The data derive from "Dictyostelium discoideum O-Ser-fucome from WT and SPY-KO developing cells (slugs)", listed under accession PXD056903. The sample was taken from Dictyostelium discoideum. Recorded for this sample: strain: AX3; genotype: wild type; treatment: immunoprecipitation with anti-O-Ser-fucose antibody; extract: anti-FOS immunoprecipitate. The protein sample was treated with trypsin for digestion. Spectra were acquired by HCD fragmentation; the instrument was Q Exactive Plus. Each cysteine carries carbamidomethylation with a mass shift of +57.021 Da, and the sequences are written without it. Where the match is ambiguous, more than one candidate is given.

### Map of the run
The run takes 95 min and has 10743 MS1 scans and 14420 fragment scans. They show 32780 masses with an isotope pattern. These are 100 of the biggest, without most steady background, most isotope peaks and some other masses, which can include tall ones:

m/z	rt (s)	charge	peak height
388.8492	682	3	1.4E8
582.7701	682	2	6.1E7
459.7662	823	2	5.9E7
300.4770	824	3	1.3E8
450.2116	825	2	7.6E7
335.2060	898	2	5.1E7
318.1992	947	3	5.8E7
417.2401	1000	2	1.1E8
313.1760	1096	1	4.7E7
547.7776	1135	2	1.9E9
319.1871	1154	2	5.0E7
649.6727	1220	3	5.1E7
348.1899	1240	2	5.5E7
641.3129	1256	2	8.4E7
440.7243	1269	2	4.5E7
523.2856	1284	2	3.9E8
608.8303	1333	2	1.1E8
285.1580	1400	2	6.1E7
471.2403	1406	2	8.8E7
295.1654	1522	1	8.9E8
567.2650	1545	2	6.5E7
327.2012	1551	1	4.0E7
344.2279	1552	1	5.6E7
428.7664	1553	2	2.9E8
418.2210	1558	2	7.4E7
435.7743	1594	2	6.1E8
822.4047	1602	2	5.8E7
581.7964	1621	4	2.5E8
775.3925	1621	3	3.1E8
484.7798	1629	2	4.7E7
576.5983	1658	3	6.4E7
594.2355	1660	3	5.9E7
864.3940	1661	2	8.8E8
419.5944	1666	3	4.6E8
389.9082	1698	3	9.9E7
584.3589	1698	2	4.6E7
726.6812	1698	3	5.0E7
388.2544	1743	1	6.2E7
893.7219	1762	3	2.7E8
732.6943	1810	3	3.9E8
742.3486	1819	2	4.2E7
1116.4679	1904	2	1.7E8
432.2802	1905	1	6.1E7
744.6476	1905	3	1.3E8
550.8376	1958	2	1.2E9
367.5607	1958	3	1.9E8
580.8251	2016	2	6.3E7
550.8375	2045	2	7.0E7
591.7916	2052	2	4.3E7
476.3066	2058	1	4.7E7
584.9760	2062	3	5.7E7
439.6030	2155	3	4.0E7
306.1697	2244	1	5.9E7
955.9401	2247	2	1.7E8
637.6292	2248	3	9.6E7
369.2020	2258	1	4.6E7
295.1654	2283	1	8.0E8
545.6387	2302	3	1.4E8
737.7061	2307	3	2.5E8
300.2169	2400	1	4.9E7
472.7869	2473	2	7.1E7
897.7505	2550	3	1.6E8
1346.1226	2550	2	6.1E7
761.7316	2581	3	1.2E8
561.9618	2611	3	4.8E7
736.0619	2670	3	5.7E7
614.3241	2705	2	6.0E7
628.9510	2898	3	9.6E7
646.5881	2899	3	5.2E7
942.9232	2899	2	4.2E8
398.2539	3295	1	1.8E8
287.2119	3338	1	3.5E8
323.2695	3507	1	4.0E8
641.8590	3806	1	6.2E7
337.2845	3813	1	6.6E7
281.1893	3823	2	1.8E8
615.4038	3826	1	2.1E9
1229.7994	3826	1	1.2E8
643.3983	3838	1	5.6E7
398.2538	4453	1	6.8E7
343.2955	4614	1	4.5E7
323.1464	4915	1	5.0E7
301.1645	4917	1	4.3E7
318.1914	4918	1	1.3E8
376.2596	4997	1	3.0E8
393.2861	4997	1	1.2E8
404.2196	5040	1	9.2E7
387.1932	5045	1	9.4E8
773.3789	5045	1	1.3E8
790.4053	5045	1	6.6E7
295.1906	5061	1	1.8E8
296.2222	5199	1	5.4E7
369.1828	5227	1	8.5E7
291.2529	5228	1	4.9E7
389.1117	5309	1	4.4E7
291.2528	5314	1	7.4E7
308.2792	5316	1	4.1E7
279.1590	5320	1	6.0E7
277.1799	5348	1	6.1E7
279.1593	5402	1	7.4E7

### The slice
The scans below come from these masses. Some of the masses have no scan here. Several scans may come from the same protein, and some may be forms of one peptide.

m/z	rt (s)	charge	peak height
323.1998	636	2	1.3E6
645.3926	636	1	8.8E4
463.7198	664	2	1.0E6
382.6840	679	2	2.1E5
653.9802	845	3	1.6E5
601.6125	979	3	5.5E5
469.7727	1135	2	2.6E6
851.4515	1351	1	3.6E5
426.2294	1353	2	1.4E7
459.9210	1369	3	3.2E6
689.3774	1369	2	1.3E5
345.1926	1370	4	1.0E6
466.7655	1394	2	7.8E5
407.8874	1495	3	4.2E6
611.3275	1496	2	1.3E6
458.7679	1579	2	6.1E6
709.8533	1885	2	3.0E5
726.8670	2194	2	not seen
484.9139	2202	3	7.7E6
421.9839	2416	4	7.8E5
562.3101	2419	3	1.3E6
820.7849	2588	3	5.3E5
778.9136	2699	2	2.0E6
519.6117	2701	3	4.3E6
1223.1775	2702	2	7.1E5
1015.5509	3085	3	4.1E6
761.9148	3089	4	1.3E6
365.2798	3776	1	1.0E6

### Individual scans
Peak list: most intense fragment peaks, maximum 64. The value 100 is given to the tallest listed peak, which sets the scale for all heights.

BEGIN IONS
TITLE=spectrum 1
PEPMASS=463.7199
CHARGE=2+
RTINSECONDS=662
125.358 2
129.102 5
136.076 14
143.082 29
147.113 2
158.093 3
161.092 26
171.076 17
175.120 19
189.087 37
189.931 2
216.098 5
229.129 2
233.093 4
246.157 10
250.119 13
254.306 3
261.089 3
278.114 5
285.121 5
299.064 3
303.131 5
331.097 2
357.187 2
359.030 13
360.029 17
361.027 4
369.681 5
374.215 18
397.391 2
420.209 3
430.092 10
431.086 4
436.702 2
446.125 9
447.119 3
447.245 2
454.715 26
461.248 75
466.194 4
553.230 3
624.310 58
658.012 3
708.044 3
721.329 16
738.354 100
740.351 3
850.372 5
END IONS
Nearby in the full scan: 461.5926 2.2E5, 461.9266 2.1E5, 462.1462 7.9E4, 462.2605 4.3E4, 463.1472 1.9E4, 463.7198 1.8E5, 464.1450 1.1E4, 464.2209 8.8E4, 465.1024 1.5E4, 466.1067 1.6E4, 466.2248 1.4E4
Annotated peaks:
y1+	175.120
y2+	246.157
y3+	374.215
y4+	461.248
y5+	624.310
y6+	738.354
y6++	369.681
y7++	420.209
b2+	189.087
b3+	303.131
b4+	466.194
b5+	553.230
y1-NH3+	158.093
y2-NH3+	229.129
y3-NH3+	357.187
y6-NH3+	721.329
b2-H2O+	171.076
b3-H2O+	285.121
a2+	161.092
precursor-H2O++	454.715
int TN	216.098
int NY-CO	250.119
int NY	278.114
imm Y	136.076
Assignment: STNYSQAR
Assignment confidence: 99%
Next best: none in contention
Protein: Elongation factor 1-alpha (eef1a1, P0CT31)

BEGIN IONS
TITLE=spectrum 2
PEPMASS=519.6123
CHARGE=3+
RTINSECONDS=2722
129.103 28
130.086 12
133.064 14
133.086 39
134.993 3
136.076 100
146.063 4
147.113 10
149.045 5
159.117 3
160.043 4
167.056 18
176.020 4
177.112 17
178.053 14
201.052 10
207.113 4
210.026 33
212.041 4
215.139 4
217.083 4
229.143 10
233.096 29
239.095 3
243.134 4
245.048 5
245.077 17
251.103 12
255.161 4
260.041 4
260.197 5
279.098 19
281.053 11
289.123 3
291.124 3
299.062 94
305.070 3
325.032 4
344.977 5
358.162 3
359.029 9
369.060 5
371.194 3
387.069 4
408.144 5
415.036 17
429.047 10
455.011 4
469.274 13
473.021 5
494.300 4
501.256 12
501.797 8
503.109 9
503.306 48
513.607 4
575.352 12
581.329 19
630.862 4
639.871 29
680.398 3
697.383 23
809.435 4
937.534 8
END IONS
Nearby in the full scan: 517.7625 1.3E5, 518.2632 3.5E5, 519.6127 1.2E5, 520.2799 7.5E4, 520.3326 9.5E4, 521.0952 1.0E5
Annotated peaks:
y1+	147.113
y2+	260.197
y4+	494.300
y5+	581.329
y6+	680.398
y7+	809.435
y8+	937.534
y8++	469.274
y10++	575.352
y11++	639.871
y12++	697.383
b2+	279.098
b3+	408.144
y1-H2O+	129.103
y1-NH3+	130.086
y11-H2O++	630.862
a2+	251.103
precursor-H2O+++	513.607
int DEI	358.162
imm Y	136.076
Assignment: YDEIVKEVSSFIK
Assignment confidence: 99%
Next best: none in contention
Protein: Elongation factor 1-alpha (eef1a1, P0CT31)

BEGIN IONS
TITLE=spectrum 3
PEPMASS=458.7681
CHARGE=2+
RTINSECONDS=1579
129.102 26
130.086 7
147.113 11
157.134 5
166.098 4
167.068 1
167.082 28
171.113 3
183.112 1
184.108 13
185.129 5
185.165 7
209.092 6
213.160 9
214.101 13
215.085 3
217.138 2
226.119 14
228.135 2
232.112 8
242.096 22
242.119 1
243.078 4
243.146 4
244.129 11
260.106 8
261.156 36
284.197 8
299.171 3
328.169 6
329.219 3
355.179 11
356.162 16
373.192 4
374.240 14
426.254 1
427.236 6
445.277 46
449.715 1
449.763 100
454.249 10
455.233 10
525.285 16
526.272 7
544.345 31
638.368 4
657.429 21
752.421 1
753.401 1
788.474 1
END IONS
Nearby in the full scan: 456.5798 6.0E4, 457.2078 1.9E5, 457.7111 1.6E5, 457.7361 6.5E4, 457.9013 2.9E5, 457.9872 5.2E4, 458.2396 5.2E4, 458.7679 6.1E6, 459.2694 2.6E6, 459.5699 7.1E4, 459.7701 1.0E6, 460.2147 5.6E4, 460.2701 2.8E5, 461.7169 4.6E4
Annotated peaks:
y1+	147.113
y2+	261.156
y3+	374.240
y4+	445.277
y5+	544.345
y6+	657.429
y6++	329.219
y7+	788.474
b2+	260.106
b3+	373.192
y1-H2O+	129.102
y1-NH3+	130.086
y2-H2O+	243.146
y2-NH3+	244.129
b2-H2O+	242.096
b2-NH3+	243.078
b3-H2O+	355.179
b3-NH3+	356.162
b4-H2O+	454.249
b4-NH3+	455.233
b5-H2O+	525.285
b5-NH3+	526.272
b6-H2O+	638.368
b7-NH3+	753.401
a2+	232.112
precursor-H2O++	449.763
int AI-CO	157.134
int VA	171.113
int AI	185.129
int IV-CO	185.165
int IV	213.160
int IN	228.135
int IVA	284.197
int AIN	299.171
Assignment: QMIVAINK
Assignment confidence: 99%
Next best: none in contention
Protein: Elongation factor 1-alpha (eef1a1, P0CT31)

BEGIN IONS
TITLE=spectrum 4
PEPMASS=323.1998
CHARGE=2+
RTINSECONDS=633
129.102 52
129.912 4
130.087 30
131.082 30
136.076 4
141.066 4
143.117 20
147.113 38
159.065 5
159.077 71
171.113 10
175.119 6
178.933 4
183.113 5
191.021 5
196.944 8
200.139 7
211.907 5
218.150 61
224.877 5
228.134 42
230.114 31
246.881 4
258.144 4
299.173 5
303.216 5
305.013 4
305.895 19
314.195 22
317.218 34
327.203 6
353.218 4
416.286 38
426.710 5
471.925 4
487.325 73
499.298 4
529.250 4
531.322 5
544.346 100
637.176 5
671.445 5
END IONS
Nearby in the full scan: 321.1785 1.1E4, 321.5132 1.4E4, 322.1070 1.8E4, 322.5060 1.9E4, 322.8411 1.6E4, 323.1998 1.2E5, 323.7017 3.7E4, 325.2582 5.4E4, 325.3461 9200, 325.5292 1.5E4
Annotated peaks:
y1+	147.113
y2+	218.150
y3+	317.218
y4+	416.286
y5+	487.325
y6+	544.346
b2+	159.077
b3+	230.114
y1-H2O+	129.102
y1-NH3+	130.087
y2-H2O+	200.139
b2-H2O+	141.066
a2+	131.082
precursor-H2O++	314.195
int AV-CO	143.117
int AV	171.113
int GAV	228.134
int GAVV	327.203
Assignment: TGAVVAK
Assignment confidence: 99%
Next best: none in contention
Protein: Elongation factor 1-alpha (eef1a1, P0CT31)

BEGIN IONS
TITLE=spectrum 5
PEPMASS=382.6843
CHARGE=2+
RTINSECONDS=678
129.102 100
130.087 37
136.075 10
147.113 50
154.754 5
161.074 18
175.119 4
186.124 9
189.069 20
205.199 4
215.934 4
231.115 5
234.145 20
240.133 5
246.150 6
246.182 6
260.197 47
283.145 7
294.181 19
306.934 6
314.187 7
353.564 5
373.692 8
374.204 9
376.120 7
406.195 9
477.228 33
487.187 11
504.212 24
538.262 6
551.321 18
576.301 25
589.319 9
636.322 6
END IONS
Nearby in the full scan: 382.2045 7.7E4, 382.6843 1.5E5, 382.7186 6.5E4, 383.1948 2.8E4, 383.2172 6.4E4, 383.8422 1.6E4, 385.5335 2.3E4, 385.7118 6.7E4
Annotated peaks:
y1+	147.113
y2+	234.145
y4+	406.195
y5+	477.228
y6+	576.301
b2+	189.069
y1-H2O+	129.102
y1-NH3+	130.087
a2+	161.074
Assignment: GMVAGDSK
Assignment confidence: 90%
Next best: none in contention
Protein: Elongation factor 1-alpha (eef1a1, P0CT31)

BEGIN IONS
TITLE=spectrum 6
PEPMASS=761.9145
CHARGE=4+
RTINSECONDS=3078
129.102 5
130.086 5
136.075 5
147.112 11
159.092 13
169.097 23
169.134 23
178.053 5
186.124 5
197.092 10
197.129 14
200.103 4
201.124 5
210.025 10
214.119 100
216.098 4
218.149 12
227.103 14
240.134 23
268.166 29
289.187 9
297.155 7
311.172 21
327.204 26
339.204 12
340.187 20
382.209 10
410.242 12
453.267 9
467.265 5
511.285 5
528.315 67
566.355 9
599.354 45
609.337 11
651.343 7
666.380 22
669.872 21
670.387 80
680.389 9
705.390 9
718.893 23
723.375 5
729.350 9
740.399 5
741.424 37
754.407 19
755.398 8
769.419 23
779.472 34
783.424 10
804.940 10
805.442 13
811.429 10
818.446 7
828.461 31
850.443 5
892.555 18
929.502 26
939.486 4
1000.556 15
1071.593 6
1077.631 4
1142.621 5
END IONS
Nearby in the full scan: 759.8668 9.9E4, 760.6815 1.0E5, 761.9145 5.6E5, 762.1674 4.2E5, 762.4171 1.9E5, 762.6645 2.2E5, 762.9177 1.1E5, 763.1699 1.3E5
Annotated peaks:
y1+	147.112
y2+	218.149
y3+	289.187
y6+	528.315
y7+	599.354
y8+	670.387
y9+	741.424
y10+	828.461
y11+	929.502
y12+	1000.556
y13+	1071.593
y14+	1142.621
y16++	669.872
y17++	705.390
y19++	769.419
y20++	804.940
b2+	214.119
b3+	327.204
b6+	666.380
b7+	779.472
b8+	892.555
b10+	1077.631
y1-H2O+	129.102
y1-NH3+	130.086
y2-NH3+	201.124
y6-NH3+	511.285
y10-NH3+	811.429
b2-NH3+	197.092
a2+	186.124
int AP	169.097
int PV-CO	169.134
int PV	197.129
int GAA	200.103
int AGS	216.098
int PE	227.103
int AAP	240.134
int APV	268.166
int GAAP	297.155
int AAAP	311.172
int AAPV	339.204
int IPE	340.187
int PAAAA	382.209
int PVAAA	410.242
int PELLL	566.355
y20++ M+1	805.442
Assignment: VNIPELLLNAGSSGAAGAAPVAAATSAAAPAAAAK
Assignment confidence: 99%
Next best: none in contention
Protein: Large ribosomal subunit protein P1 (rplp1, P22684)

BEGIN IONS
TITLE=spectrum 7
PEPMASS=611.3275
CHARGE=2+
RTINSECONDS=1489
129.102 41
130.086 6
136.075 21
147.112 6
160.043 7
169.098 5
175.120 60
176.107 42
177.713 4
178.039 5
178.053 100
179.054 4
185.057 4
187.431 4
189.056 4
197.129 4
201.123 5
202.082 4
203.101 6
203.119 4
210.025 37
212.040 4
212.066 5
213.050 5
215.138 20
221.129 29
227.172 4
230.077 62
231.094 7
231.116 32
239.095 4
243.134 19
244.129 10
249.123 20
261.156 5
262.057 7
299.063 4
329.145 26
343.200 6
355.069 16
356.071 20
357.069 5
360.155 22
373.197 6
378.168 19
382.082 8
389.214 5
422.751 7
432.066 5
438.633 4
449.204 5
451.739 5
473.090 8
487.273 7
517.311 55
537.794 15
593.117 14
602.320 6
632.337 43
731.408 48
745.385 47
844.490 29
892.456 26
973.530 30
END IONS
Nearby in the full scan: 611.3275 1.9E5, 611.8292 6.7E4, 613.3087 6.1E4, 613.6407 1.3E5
Annotated peaks:
y1+	175.120
y3+	389.214
y4+	517.311
y5+	632.337
y6+	731.408
y7+	844.490
y7++	422.751
y8+	973.530
y8++	487.273
y9++	537.794
b2+	249.123
b3+	378.168
b2-H2O+	231.116
b3-H2O+	360.155
a2+	221.129
precursor-H2O++	602.320
int VDK	343.200
Assignment: FTEIVDKVDR
Assignment confidence: 99%
Next best: none in contention
Protein: Elongation factor 1-alpha (eef1a1, P0CT31)

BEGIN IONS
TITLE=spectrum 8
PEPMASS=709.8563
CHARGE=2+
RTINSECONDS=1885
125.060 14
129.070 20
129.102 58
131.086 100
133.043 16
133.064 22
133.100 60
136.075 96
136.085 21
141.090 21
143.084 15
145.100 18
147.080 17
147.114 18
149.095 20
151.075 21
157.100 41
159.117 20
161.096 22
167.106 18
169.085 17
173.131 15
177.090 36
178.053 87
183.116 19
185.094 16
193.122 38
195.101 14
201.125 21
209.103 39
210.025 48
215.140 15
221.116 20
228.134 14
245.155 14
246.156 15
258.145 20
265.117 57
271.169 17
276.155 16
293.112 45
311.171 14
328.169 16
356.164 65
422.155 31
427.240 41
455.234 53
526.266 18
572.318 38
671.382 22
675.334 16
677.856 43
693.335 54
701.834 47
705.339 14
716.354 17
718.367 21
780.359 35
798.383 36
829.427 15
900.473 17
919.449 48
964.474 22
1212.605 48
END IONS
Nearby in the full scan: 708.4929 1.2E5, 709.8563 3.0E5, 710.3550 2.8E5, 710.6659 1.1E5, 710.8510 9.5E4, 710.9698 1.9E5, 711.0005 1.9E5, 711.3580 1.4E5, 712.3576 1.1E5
Annotated peaks:
y1+	147.114
y2+	276.155
y6+	780.359
y8+	964.474
b3+	356.164
b4+	455.234
b5+	526.266
y1-H2O+	129.102
y2-H2O+	258.145
y6-CH4SO+	716.354
a3+	328.169
a4+	427.240
precursor-CH4SO++	677.856
Assignment: [Gln->pyro-Glu]-QMIVAINKM[Oxidation]DEK
Assignment confidence: 90%
Next best: none in contention
Protein: Elongation factor 1-alpha (eef1a1, P0CT31)

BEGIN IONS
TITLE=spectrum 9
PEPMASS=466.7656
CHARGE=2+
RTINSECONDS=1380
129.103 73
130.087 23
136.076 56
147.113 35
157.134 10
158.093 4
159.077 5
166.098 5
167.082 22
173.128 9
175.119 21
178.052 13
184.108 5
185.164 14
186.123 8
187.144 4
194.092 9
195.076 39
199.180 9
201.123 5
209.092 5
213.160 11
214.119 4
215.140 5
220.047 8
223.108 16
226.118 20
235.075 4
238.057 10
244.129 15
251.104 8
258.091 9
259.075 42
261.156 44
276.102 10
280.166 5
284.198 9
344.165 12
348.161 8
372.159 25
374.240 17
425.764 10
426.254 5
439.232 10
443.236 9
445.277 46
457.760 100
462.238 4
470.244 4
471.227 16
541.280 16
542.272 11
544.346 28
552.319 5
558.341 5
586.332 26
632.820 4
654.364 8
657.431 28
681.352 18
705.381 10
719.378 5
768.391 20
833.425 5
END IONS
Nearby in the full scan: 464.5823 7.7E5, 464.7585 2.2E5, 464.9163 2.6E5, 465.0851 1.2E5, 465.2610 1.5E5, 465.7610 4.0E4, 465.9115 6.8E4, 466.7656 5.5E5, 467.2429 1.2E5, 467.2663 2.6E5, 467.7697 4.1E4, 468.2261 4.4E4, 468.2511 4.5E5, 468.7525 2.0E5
Relative to scan 3, the neutral mass is about 16.00 Da heavier. Recurring here: that scan's y1+, y2+, y3+, y4+, y5+ and y6+. Moved by the same mass: scan 3's b2+ to 276.102.
Annotated peaks:
y1+	147.113
y2+	261.156
y3+	374.240
y4+	445.277
y5+	544.346
y6+	657.431
b2+	276.102
y1-H2O+	129.103
y1-NH3+	130.087
y2-NH3+	244.129
b2-H2O+	258.091
b2-NH3+	259.075
b3-NH3+	372.159
b4-H2O+	470.244
b4-NH3+	471.227
b5-H2O+	541.280
b6-H2O+	654.364
precursor-H2O++	457.760
int IV-CO	185.164
int IV	213.160
int IVA	284.198
Assignment: QM[Oxidation]IVAINK
Assignment confidence: 99%
Next best: none in contention
Protein: Elongation factor 1-alpha (eef1a1, P0CT31)

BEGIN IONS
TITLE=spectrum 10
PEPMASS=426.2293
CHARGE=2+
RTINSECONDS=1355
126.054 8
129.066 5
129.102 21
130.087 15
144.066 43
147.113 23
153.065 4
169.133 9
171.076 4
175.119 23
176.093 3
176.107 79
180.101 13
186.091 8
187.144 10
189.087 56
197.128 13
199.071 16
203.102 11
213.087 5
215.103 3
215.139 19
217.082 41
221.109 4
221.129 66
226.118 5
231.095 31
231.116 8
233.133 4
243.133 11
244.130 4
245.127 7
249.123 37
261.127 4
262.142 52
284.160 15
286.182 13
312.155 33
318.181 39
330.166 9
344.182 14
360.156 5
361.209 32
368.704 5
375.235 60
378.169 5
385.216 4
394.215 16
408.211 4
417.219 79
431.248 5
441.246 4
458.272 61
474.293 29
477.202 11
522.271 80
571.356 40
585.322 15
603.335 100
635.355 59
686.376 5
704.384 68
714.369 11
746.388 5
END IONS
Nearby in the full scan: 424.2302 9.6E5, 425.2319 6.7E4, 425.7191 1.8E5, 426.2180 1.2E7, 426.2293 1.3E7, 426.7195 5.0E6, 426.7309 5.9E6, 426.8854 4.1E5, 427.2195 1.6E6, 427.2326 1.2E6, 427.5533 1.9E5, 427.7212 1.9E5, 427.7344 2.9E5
Relative to scan 7, this peptide measures about 370.20 Da lighter. Shared peaks include that scan's b2+ and b3+. Shifted by that mass: scan 7's y4+ to 147.113 (y1+ here), y5+ to 262.142 (y2+ here), y6+ to 361.209 (y3+ here), y7+ to 474.293 (y4+ here), y8+ to 603.335 (y5+ here).
Annotated peaks:
y1+	147.113
y2+	262.142
y3+	361.209
y4+	474.293
y5+	603.335
y6+	704.384
b2+	249.123
b3+	378.169
y1-H2O+	129.102
y1-NH3+	130.087
y2-H2O+	244.130
y3-NH3+	344.182
y5-H2O+	585.322
y6-H2O+	686.376
b2-H2O+	231.116
b3-H2O+	360.156
a2+	221.129
Assignment: FTEIVDK
Assignment confidence: 99%
Next best: none in contention
Protein: Elongation factor 1-alpha (eef1a1, P0CT31)
Likely interfering peptide: DTLM[Oxidation]ISR/2 at m/z 426.22, with y1+ 175.119, b2+ 217.082, b3+ 330.166, y3+ 375.235, b4+ 477.202, y4+ 522.271, y5+ 635.355

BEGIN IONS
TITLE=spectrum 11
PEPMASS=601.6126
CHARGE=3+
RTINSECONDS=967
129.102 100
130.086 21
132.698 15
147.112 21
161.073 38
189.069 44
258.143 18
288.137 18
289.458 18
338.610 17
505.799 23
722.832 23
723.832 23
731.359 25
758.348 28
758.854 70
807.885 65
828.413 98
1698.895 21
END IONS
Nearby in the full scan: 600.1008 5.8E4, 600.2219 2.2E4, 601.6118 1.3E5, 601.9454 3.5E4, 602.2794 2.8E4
Annotated peaks:
y1+	147.112
y6+	731.359
y7+	828.413
y13++	722.832
y14++	758.348
y15++	807.885
b2+	189.069
b3+	288.137
y1-H2O+	129.102
y1-NH3+	130.086
y2-H2O+	258.143
a2+	161.073
Assignment: GMVAGDSKNDPPQETEK
Assignment confidence: 90%
Next best: none in contention
Protein: Elongation factor 1-alpha (eef1a1, P0CT31)

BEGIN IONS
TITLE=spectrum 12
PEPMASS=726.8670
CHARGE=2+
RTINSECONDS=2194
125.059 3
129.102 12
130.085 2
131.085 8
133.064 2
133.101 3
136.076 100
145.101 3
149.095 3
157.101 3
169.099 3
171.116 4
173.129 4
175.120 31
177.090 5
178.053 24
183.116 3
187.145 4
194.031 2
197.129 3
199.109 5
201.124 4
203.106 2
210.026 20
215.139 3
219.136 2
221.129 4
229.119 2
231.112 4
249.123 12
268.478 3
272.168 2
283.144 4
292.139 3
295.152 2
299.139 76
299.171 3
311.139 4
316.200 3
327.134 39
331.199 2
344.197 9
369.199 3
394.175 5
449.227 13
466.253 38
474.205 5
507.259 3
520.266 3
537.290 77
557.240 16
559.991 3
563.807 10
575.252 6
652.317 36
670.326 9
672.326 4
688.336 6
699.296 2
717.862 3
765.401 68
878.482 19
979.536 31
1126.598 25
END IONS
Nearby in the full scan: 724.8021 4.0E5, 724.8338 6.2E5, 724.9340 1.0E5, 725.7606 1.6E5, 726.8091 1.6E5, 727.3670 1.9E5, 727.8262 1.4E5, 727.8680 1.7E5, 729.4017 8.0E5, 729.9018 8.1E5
Annotated peaks:
y1+	175.120
y3+	369.199
y4+	466.253
y5+	537.290
y6+	652.317
y7+	765.401
y8+	878.482
y9+	979.536
y10+	1126.598
y10++	563.807
b2+	327.134
b3+	474.205
b4+	575.252
b5+	688.336
y2-NH3+	295.152
y4-NH3+	449.227
y5-NH3+	520.266
b4-H2O+	557.240
b5-H2O+	670.326
a2+	299.139
precursor-H2O++	717.862
int AP	169.099
int TI-CO	187.145
int TI-H2O	197.129
int ID-CO	201.124
int TI	215.139
int FT-CO	221.129
int ID	229.119
int FT-H2O	231.112
int FT	249.123
int YF-CO	283.144
int PGH	292.139
int YF	311.139
imm Y	136.076
Assignment: YYFTIIDAPGHR
Assignment confidence: 99%
Next best: none in contention
Protein: Elongation factor 1-alpha (eef1a1, P0CT31)

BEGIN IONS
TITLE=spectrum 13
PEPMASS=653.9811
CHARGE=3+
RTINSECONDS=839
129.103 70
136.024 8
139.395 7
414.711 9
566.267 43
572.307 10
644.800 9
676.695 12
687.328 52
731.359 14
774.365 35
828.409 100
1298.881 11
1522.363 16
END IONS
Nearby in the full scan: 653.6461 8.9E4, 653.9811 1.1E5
Annotated peaks:
y6+	731.359
y7+	828.409
y7++	414.711
b6+	572.307
b7+	687.328
b8+	774.365
b11++	566.267
y1-H2O+	129.103
Assignment: RGMVAGDSKNDPPQETEK isolated at M+1
Assignment confidence: 90%
Next best: none in contention
Protein: Elongation factor 1-alpha (eef1a1, P0CT31)

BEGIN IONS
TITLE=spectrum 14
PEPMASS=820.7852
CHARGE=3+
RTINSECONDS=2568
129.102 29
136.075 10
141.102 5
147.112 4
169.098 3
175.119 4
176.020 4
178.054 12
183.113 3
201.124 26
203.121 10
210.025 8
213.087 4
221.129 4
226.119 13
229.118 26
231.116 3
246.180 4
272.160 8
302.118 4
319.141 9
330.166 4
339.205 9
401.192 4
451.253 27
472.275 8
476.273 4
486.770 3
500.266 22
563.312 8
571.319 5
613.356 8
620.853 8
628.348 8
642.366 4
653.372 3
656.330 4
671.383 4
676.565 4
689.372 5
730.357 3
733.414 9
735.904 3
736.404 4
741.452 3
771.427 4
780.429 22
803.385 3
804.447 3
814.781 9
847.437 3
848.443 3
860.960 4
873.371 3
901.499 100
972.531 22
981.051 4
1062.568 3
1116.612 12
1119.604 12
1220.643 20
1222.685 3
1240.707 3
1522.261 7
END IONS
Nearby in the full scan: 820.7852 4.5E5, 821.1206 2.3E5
Annotated peaks:
y1+	147.112
y2+	246.180
y4+	476.273
y5+	563.312
y7+	733.414
y8+	804.447
y9+	901.499
y9++	451.253
y10+	972.531
y10++	486.770
y11+	1119.604
y12+	1220.643
y19++	981.051
y22++	1116.612
b2+	229.118
b3+	330.166
b5+	500.266
b6+	613.356
b7+	741.452
b11++	571.319
b12+	1240.707
b12++	620.853
b13++	671.383
b15++	780.429
y1-H2O+	129.102
b12-H2O+	1222.685
b14-H2O++	735.904
b14-NH3++	736.404
b15-H2O++	771.427
a2+	201.124
a5+	472.275
precursor-H2O+++	814.781
int AP-CO	141.102
int AP	169.098
int PAG	226.119
int TGI	272.160
int PGM[Oxidation]	302.118
int PAGL	339.205
Assignment: VETGIIKPGM[Oxidation]VVTFAPAGLSTEVK
Assignment confidence: 95%
Next best: none in contention
Protein: Elongation factor 1-alpha (eef1a1, P0CT31)

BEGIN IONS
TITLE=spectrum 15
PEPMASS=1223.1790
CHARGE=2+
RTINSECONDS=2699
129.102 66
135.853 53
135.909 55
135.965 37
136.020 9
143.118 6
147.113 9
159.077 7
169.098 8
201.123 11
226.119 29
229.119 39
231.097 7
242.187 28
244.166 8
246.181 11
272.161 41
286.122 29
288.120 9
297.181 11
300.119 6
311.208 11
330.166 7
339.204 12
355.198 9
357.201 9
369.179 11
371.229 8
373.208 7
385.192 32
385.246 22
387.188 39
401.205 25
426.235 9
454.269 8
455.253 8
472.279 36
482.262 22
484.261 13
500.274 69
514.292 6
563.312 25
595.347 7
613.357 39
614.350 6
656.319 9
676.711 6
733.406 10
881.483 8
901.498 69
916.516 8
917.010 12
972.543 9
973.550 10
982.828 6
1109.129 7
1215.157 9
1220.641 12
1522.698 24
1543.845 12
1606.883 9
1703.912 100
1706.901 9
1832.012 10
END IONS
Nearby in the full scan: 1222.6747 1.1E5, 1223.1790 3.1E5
Annotated peaks:
y1+	147.113
y2+	246.181
y5+	563.312
y7+	733.406
y9+	901.498
y10+	972.543
y12+	1220.641
y16+	1606.883
y17+	1703.912
y18+	1832.012
y18++	916.516
b2+	229.119
b3+	330.166
b4+	387.188
b5+	500.274
b6+	613.357
b15+	1543.845
y1-H2O+	129.102
b4-H2O+	369.179
b5-H2O+	482.262
b6-H2O+	595.347
a2+	201.123
a5+	472.279
int TG	159.077
int AP	169.098
int PAG	226.119
int ET	231.097
int IK	242.187
int TGI	272.161
int PGM	286.122
int ETG	288.120
int PAGL	339.204
int PGMV	385.192
int TGII	385.246
int ETGI	401.205
int PAGLS	426.235
int PGMVV	484.261
y18++ M+1	917.010
y10+ M+1	973.550
Assignment: VETGIIKPGMVVTFAPAGLSTEVK isolated at M+1
Assignment confidence: 99%
Next best: none in contention
Protein: Elongation factor 1-alpha (eef1a1, P0CT31)

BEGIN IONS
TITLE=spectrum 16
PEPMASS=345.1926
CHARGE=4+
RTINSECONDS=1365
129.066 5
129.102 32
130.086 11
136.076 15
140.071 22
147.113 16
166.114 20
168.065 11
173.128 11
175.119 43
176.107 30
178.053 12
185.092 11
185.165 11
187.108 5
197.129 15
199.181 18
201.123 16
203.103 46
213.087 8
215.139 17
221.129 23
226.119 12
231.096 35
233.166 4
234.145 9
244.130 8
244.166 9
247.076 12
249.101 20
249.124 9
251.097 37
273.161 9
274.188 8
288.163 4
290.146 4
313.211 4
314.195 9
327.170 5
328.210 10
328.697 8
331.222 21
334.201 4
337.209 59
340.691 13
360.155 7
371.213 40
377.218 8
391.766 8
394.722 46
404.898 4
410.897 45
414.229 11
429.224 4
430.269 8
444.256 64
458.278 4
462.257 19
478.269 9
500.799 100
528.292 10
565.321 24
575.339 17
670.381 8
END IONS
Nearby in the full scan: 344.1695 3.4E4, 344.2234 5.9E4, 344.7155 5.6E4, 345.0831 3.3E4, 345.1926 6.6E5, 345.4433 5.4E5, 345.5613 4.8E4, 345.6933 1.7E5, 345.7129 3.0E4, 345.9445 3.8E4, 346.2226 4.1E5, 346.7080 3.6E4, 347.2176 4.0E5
Compared with scan 7, this peptide measures about 156.10 Da heavier. The peaks in common include scan 7's b2+ and y1+. Shifted by that mass, divided by the ion's charge: that scan's y7++ to 500.799 (y8++ here), y8++ to 565.321 (y9++ here).
Annotated peaks:
y1+	175.119
y2+	331.222
y2++	166.114
y4++	273.161
y5++	337.209
y6++	394.722
y7++	444.256
y8++	500.799
y8+++	334.201
y9++	565.321
y9+++	377.218
y10+++	410.897
b2+	249.124
y2-H2O+	313.211
y2-NH3+	314.195
y3-NH3+	429.224
y4-NH3+	528.292
y5-NH3++	328.697
b3-H2O+	360.155
a2+	221.129
precursor-H2O++++	340.691
int TE-CO	203.103
int TE-H2O	213.087
int TE	231.096
int DK	244.130
Assignment: FTEIVDKVDRR
Assignment confidence: 99%
Next best: none in contention
Protein: Elongation factor 1-alpha (eef1a1, P0CT31)

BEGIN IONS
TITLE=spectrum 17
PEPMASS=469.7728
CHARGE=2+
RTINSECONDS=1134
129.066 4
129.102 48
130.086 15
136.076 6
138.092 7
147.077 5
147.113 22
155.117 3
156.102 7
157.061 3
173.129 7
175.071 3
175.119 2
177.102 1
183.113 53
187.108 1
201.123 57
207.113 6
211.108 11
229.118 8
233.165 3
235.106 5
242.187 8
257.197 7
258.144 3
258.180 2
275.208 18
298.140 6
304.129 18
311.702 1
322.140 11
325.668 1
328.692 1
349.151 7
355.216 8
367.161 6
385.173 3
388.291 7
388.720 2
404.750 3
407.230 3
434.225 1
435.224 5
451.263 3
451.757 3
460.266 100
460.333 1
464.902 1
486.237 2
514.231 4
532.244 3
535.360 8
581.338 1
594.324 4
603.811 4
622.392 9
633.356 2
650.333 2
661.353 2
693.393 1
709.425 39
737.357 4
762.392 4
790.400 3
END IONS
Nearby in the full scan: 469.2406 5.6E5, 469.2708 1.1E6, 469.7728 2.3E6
Annotated peaks:
y1+	147.113
y2+	275.208
y3+	388.291
y4+	535.360
y5+	622.392
y5++	311.702
y6+	709.425
y6++	355.216
y7++	404.750
b2+	229.118
y1-H2O+	129.102
y1-NH3+	130.086
y2-H2O+	257.197
y2-NH3+	258.180
b2-H2O+	211.108
b3-H2O+	298.140
b4-H2O+	385.173
b5-H2O+	532.244
a2+	201.123
precursor-H2O++	460.266
int SS-CO	147.077
int SS-H2O	157.061
int SS	175.071
int VS	187.108
int SF-CO	207.113
int SF	235.106
int IK	242.187
int SSF-H2O	304.129
int SSF	322.140
int SSFI	435.224
Assignment: EVSSFIKK isolated at M+1
Assignment confidence: 99%
Next best: none in contention
Protein: Elongation factor 1-alpha (eef1a1, P0CT31)

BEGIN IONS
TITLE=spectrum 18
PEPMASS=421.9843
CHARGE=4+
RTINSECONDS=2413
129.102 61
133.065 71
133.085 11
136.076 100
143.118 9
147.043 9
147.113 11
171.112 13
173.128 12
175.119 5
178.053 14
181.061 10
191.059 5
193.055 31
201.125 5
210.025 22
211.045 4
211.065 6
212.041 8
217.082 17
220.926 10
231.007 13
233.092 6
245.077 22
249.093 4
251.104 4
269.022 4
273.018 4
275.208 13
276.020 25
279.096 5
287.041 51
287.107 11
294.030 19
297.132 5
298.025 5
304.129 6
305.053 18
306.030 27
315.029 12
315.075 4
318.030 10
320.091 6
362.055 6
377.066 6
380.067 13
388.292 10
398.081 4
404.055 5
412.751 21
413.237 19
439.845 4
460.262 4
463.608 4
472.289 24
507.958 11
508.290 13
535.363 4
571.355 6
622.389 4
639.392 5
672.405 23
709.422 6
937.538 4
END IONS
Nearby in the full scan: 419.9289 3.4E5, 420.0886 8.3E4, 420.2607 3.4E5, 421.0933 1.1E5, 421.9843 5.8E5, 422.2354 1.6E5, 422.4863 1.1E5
Against scan 2, the neutral mass is about 128.09 Da heavier. Recurring here: scan 2's b2+ and y1+. Shifted by that mass, divided by the ion's charge: scan 2's y2+ to 388.292 (y3+ here), y4+ to 622.389 (y5+ here), y5+ to 709.422 (y6+ here), y7+ to 937.538 (y8+ here), y10++ to 639.392 (y11++ here).
Annotated peaks:
y1+	147.113
y2+	275.208
y3+	388.292
y4+	535.363
y5+	622.389
y6+	709.422
y8+	937.538
y11++	639.392
y13+++	507.958
b2+	279.096
y1-H2O+	129.102
y8-H2O++	460.262
a2+	251.104
imm Y	136.076
y13+++ M+1	508.290
Assignment: YDEIVKEVSSFIKK
Assignment confidence: 99%
Next best: none in contention
Protein: Elongation factor 1-alpha (eef1a1, P0CT31)

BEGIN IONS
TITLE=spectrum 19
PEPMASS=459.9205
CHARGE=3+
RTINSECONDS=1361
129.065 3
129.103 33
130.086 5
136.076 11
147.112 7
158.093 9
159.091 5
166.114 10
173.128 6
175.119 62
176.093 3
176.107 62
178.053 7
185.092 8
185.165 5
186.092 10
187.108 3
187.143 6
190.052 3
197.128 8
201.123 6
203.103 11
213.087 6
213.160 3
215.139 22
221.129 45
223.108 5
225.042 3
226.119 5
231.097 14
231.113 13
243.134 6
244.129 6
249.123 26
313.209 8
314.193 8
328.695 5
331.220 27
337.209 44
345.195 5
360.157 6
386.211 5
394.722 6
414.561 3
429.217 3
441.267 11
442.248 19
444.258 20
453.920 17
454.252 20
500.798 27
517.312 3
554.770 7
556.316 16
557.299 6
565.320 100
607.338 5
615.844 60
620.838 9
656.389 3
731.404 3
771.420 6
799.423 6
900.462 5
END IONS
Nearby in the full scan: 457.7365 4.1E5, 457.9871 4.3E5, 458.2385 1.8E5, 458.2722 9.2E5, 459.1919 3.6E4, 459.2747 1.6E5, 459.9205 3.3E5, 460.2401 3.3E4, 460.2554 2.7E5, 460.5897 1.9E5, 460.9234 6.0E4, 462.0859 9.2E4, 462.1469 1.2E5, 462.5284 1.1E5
The same neutral mass as scan 16, in a different charge state and at about the same time. Shared peaks include that scan's y1+, y2+, y2++, y5++, y6++, y7++, y8++ and y9++.
Annotated peaks:
y1+	175.119
y2+	331.220
y2++	166.114
y5++	337.209
y6++	394.722
y7++	444.258
y8++	500.798
y9++	565.320
y10++	615.844
b2+	249.123
y1-NH3+	158.093
y2-H2O+	313.209
y2-NH3+	314.193
y3-NH3+	429.217
y5-NH3+	656.389
y5-NH3++	328.695
y6-NH3++	386.211
y9-H2O++	556.316
b2-H2O+	231.113
b3-H2O+	360.157
a2+	221.129
precursor-H2O+++	453.920
int IV-CO	185.165
int TE-CO	203.103
int TE-H2O	213.087
int IV	213.160
int EI-CO	215.139
int TE	231.097
int EI	243.134
int DK	244.129
precursor-H2O+++ M+1	454.252
Assignment: FTEIVDKVDRR
Assignment confidence: 99%
Next best: none in contention
Protein: Elongation factor 1-alpha (eef1a1, P0CT31)

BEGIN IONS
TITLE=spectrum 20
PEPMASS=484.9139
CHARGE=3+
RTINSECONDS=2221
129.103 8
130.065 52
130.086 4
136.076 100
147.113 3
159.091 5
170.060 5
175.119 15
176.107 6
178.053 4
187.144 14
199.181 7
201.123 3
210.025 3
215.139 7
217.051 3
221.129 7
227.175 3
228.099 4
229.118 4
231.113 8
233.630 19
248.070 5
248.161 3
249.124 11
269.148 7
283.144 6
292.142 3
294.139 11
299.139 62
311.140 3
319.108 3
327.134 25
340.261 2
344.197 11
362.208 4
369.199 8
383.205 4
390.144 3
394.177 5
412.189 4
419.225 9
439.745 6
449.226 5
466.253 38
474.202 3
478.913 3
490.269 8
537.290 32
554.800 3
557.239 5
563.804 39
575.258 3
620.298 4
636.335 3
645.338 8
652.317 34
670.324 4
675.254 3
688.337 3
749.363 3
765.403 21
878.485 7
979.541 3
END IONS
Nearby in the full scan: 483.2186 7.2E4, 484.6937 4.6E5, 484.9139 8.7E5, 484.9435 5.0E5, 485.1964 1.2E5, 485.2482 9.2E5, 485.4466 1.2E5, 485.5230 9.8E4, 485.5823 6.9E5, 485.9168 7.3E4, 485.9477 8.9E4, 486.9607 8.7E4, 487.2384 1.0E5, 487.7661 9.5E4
Same neutral mass as scan 12, at another charge and at about the same time. The peaks in common include that scan's y3+, y4+, y5+, y6+, y7+, y8+, y9+ and y10++.
Annotated peaks:
y1+	175.119
y3+	369.199
y4+	466.253
y4++	233.630
y5+	537.290
y5++	269.148
y6+	652.317
y7+	765.403
y7++	383.205
y8+	878.485
y8++	439.745
y9+	979.541
y9++	490.269
y10++	563.804
y11++	645.338
b2+	327.134
b3+	474.202
b5+	688.337
y4-NH3+	449.226
y10-H2O++	554.800
y11-H2O++	636.335
b4-H2O+	557.239
b5-H2O+	670.324
a2+	299.139
precursor-H2O+++	478.913
int TI-CO	187.144
int II-CO	199.181
int ID-CO	201.123
int TI	215.139
int FT-CO	221.129
int II	227.175
int ID	229.118
int FT-H2O	231.113
int FT	249.124
int YF-CO	283.144
int PGH	292.142
int YF	311.140
int FTI-H2O	344.197
int FTI	362.208
int YFT-H2O	394.177
int YFT	412.189
imm Y	136.076
Assignment: YYFTIIDAPGHR
Assignment confidence: 99%
Next best: none in contention
Protein: Elongation factor 1-alpha (eef1a1, P0CT31)

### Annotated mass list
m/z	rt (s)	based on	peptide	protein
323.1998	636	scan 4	TGAVVAK	eef1a1
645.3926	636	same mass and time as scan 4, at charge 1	TGAVVAK	eef1a1
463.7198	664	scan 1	STNYSQAR	eef1a1
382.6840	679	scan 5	GMVAGDSK	eef1a1
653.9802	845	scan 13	RGMVAGDSKNDPPQETEK isolated at M+1	eef1a1
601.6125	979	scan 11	GMVAGDSKNDPPQETEK	eef1a1
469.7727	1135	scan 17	EVSSFIKK isolated at M+1	eef1a1
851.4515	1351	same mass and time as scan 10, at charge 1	FTEIVDK	eef1a1
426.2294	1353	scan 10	FTEIVDK	eef1a1
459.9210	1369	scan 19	FTEIVDKVDRR	eef1a1
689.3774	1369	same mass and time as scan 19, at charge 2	FTEIVDKVDRR	eef1a1
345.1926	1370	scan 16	FTEIVDKVDRR	eef1a1
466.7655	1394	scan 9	QM[Oxidation]IVAINK	eef1a1
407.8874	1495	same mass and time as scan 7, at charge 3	FTEIVDKVDR	eef1a1
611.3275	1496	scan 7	FTEIVDKVDR	eef1a1
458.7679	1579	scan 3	QMIVAINK	eef1a1
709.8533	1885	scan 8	[Gln->pyro-Glu]-QMIVAINKM[Oxidation]DEK	eef1a1
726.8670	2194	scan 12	YYFTIIDAPGHR	eef1a1
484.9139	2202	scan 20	YYFTIIDAPGHR	eef1a1
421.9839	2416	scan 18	YDEIVKEVSSFIKK	eef1a1
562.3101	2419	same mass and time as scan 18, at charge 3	YDEIVKEVSSFIKK	eef1a1
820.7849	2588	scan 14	VETGIIKPGM[Oxidation]VVTFAPAGLSTEVK	eef1a1
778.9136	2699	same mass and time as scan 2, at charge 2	YDEIVKEVSSFIK	eef1a1
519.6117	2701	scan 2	YDEIVKEVSSFIK	eef1a1
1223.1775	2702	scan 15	VETGIIKPGMVVTFAPAGLSTEVK isolated at M+1	eef1a1
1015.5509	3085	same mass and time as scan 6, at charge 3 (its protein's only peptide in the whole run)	VNIPELLLNAGSSGAAGAAPVAAATSAAAPAAAAK	rplp1 (rests on one peptide)
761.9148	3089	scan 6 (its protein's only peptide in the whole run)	VNIPELLLNAGSSGAAGAAPVAAATSAAAPAAAAK	rplp1 (rests on one peptide)
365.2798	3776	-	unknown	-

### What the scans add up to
- Scans 1, 2, 3, 4, 5, 7, 8, 9, 10, 11, 12, 13, 14, 15, 16, 17, 18, 19 and 20: 15 peptides of Elongation factor 1-alpha (eef1a1, P0CT31). These scans cover residues 85-96, 147-180, 255-278, 310-327 and 360-377 of its 453 residues.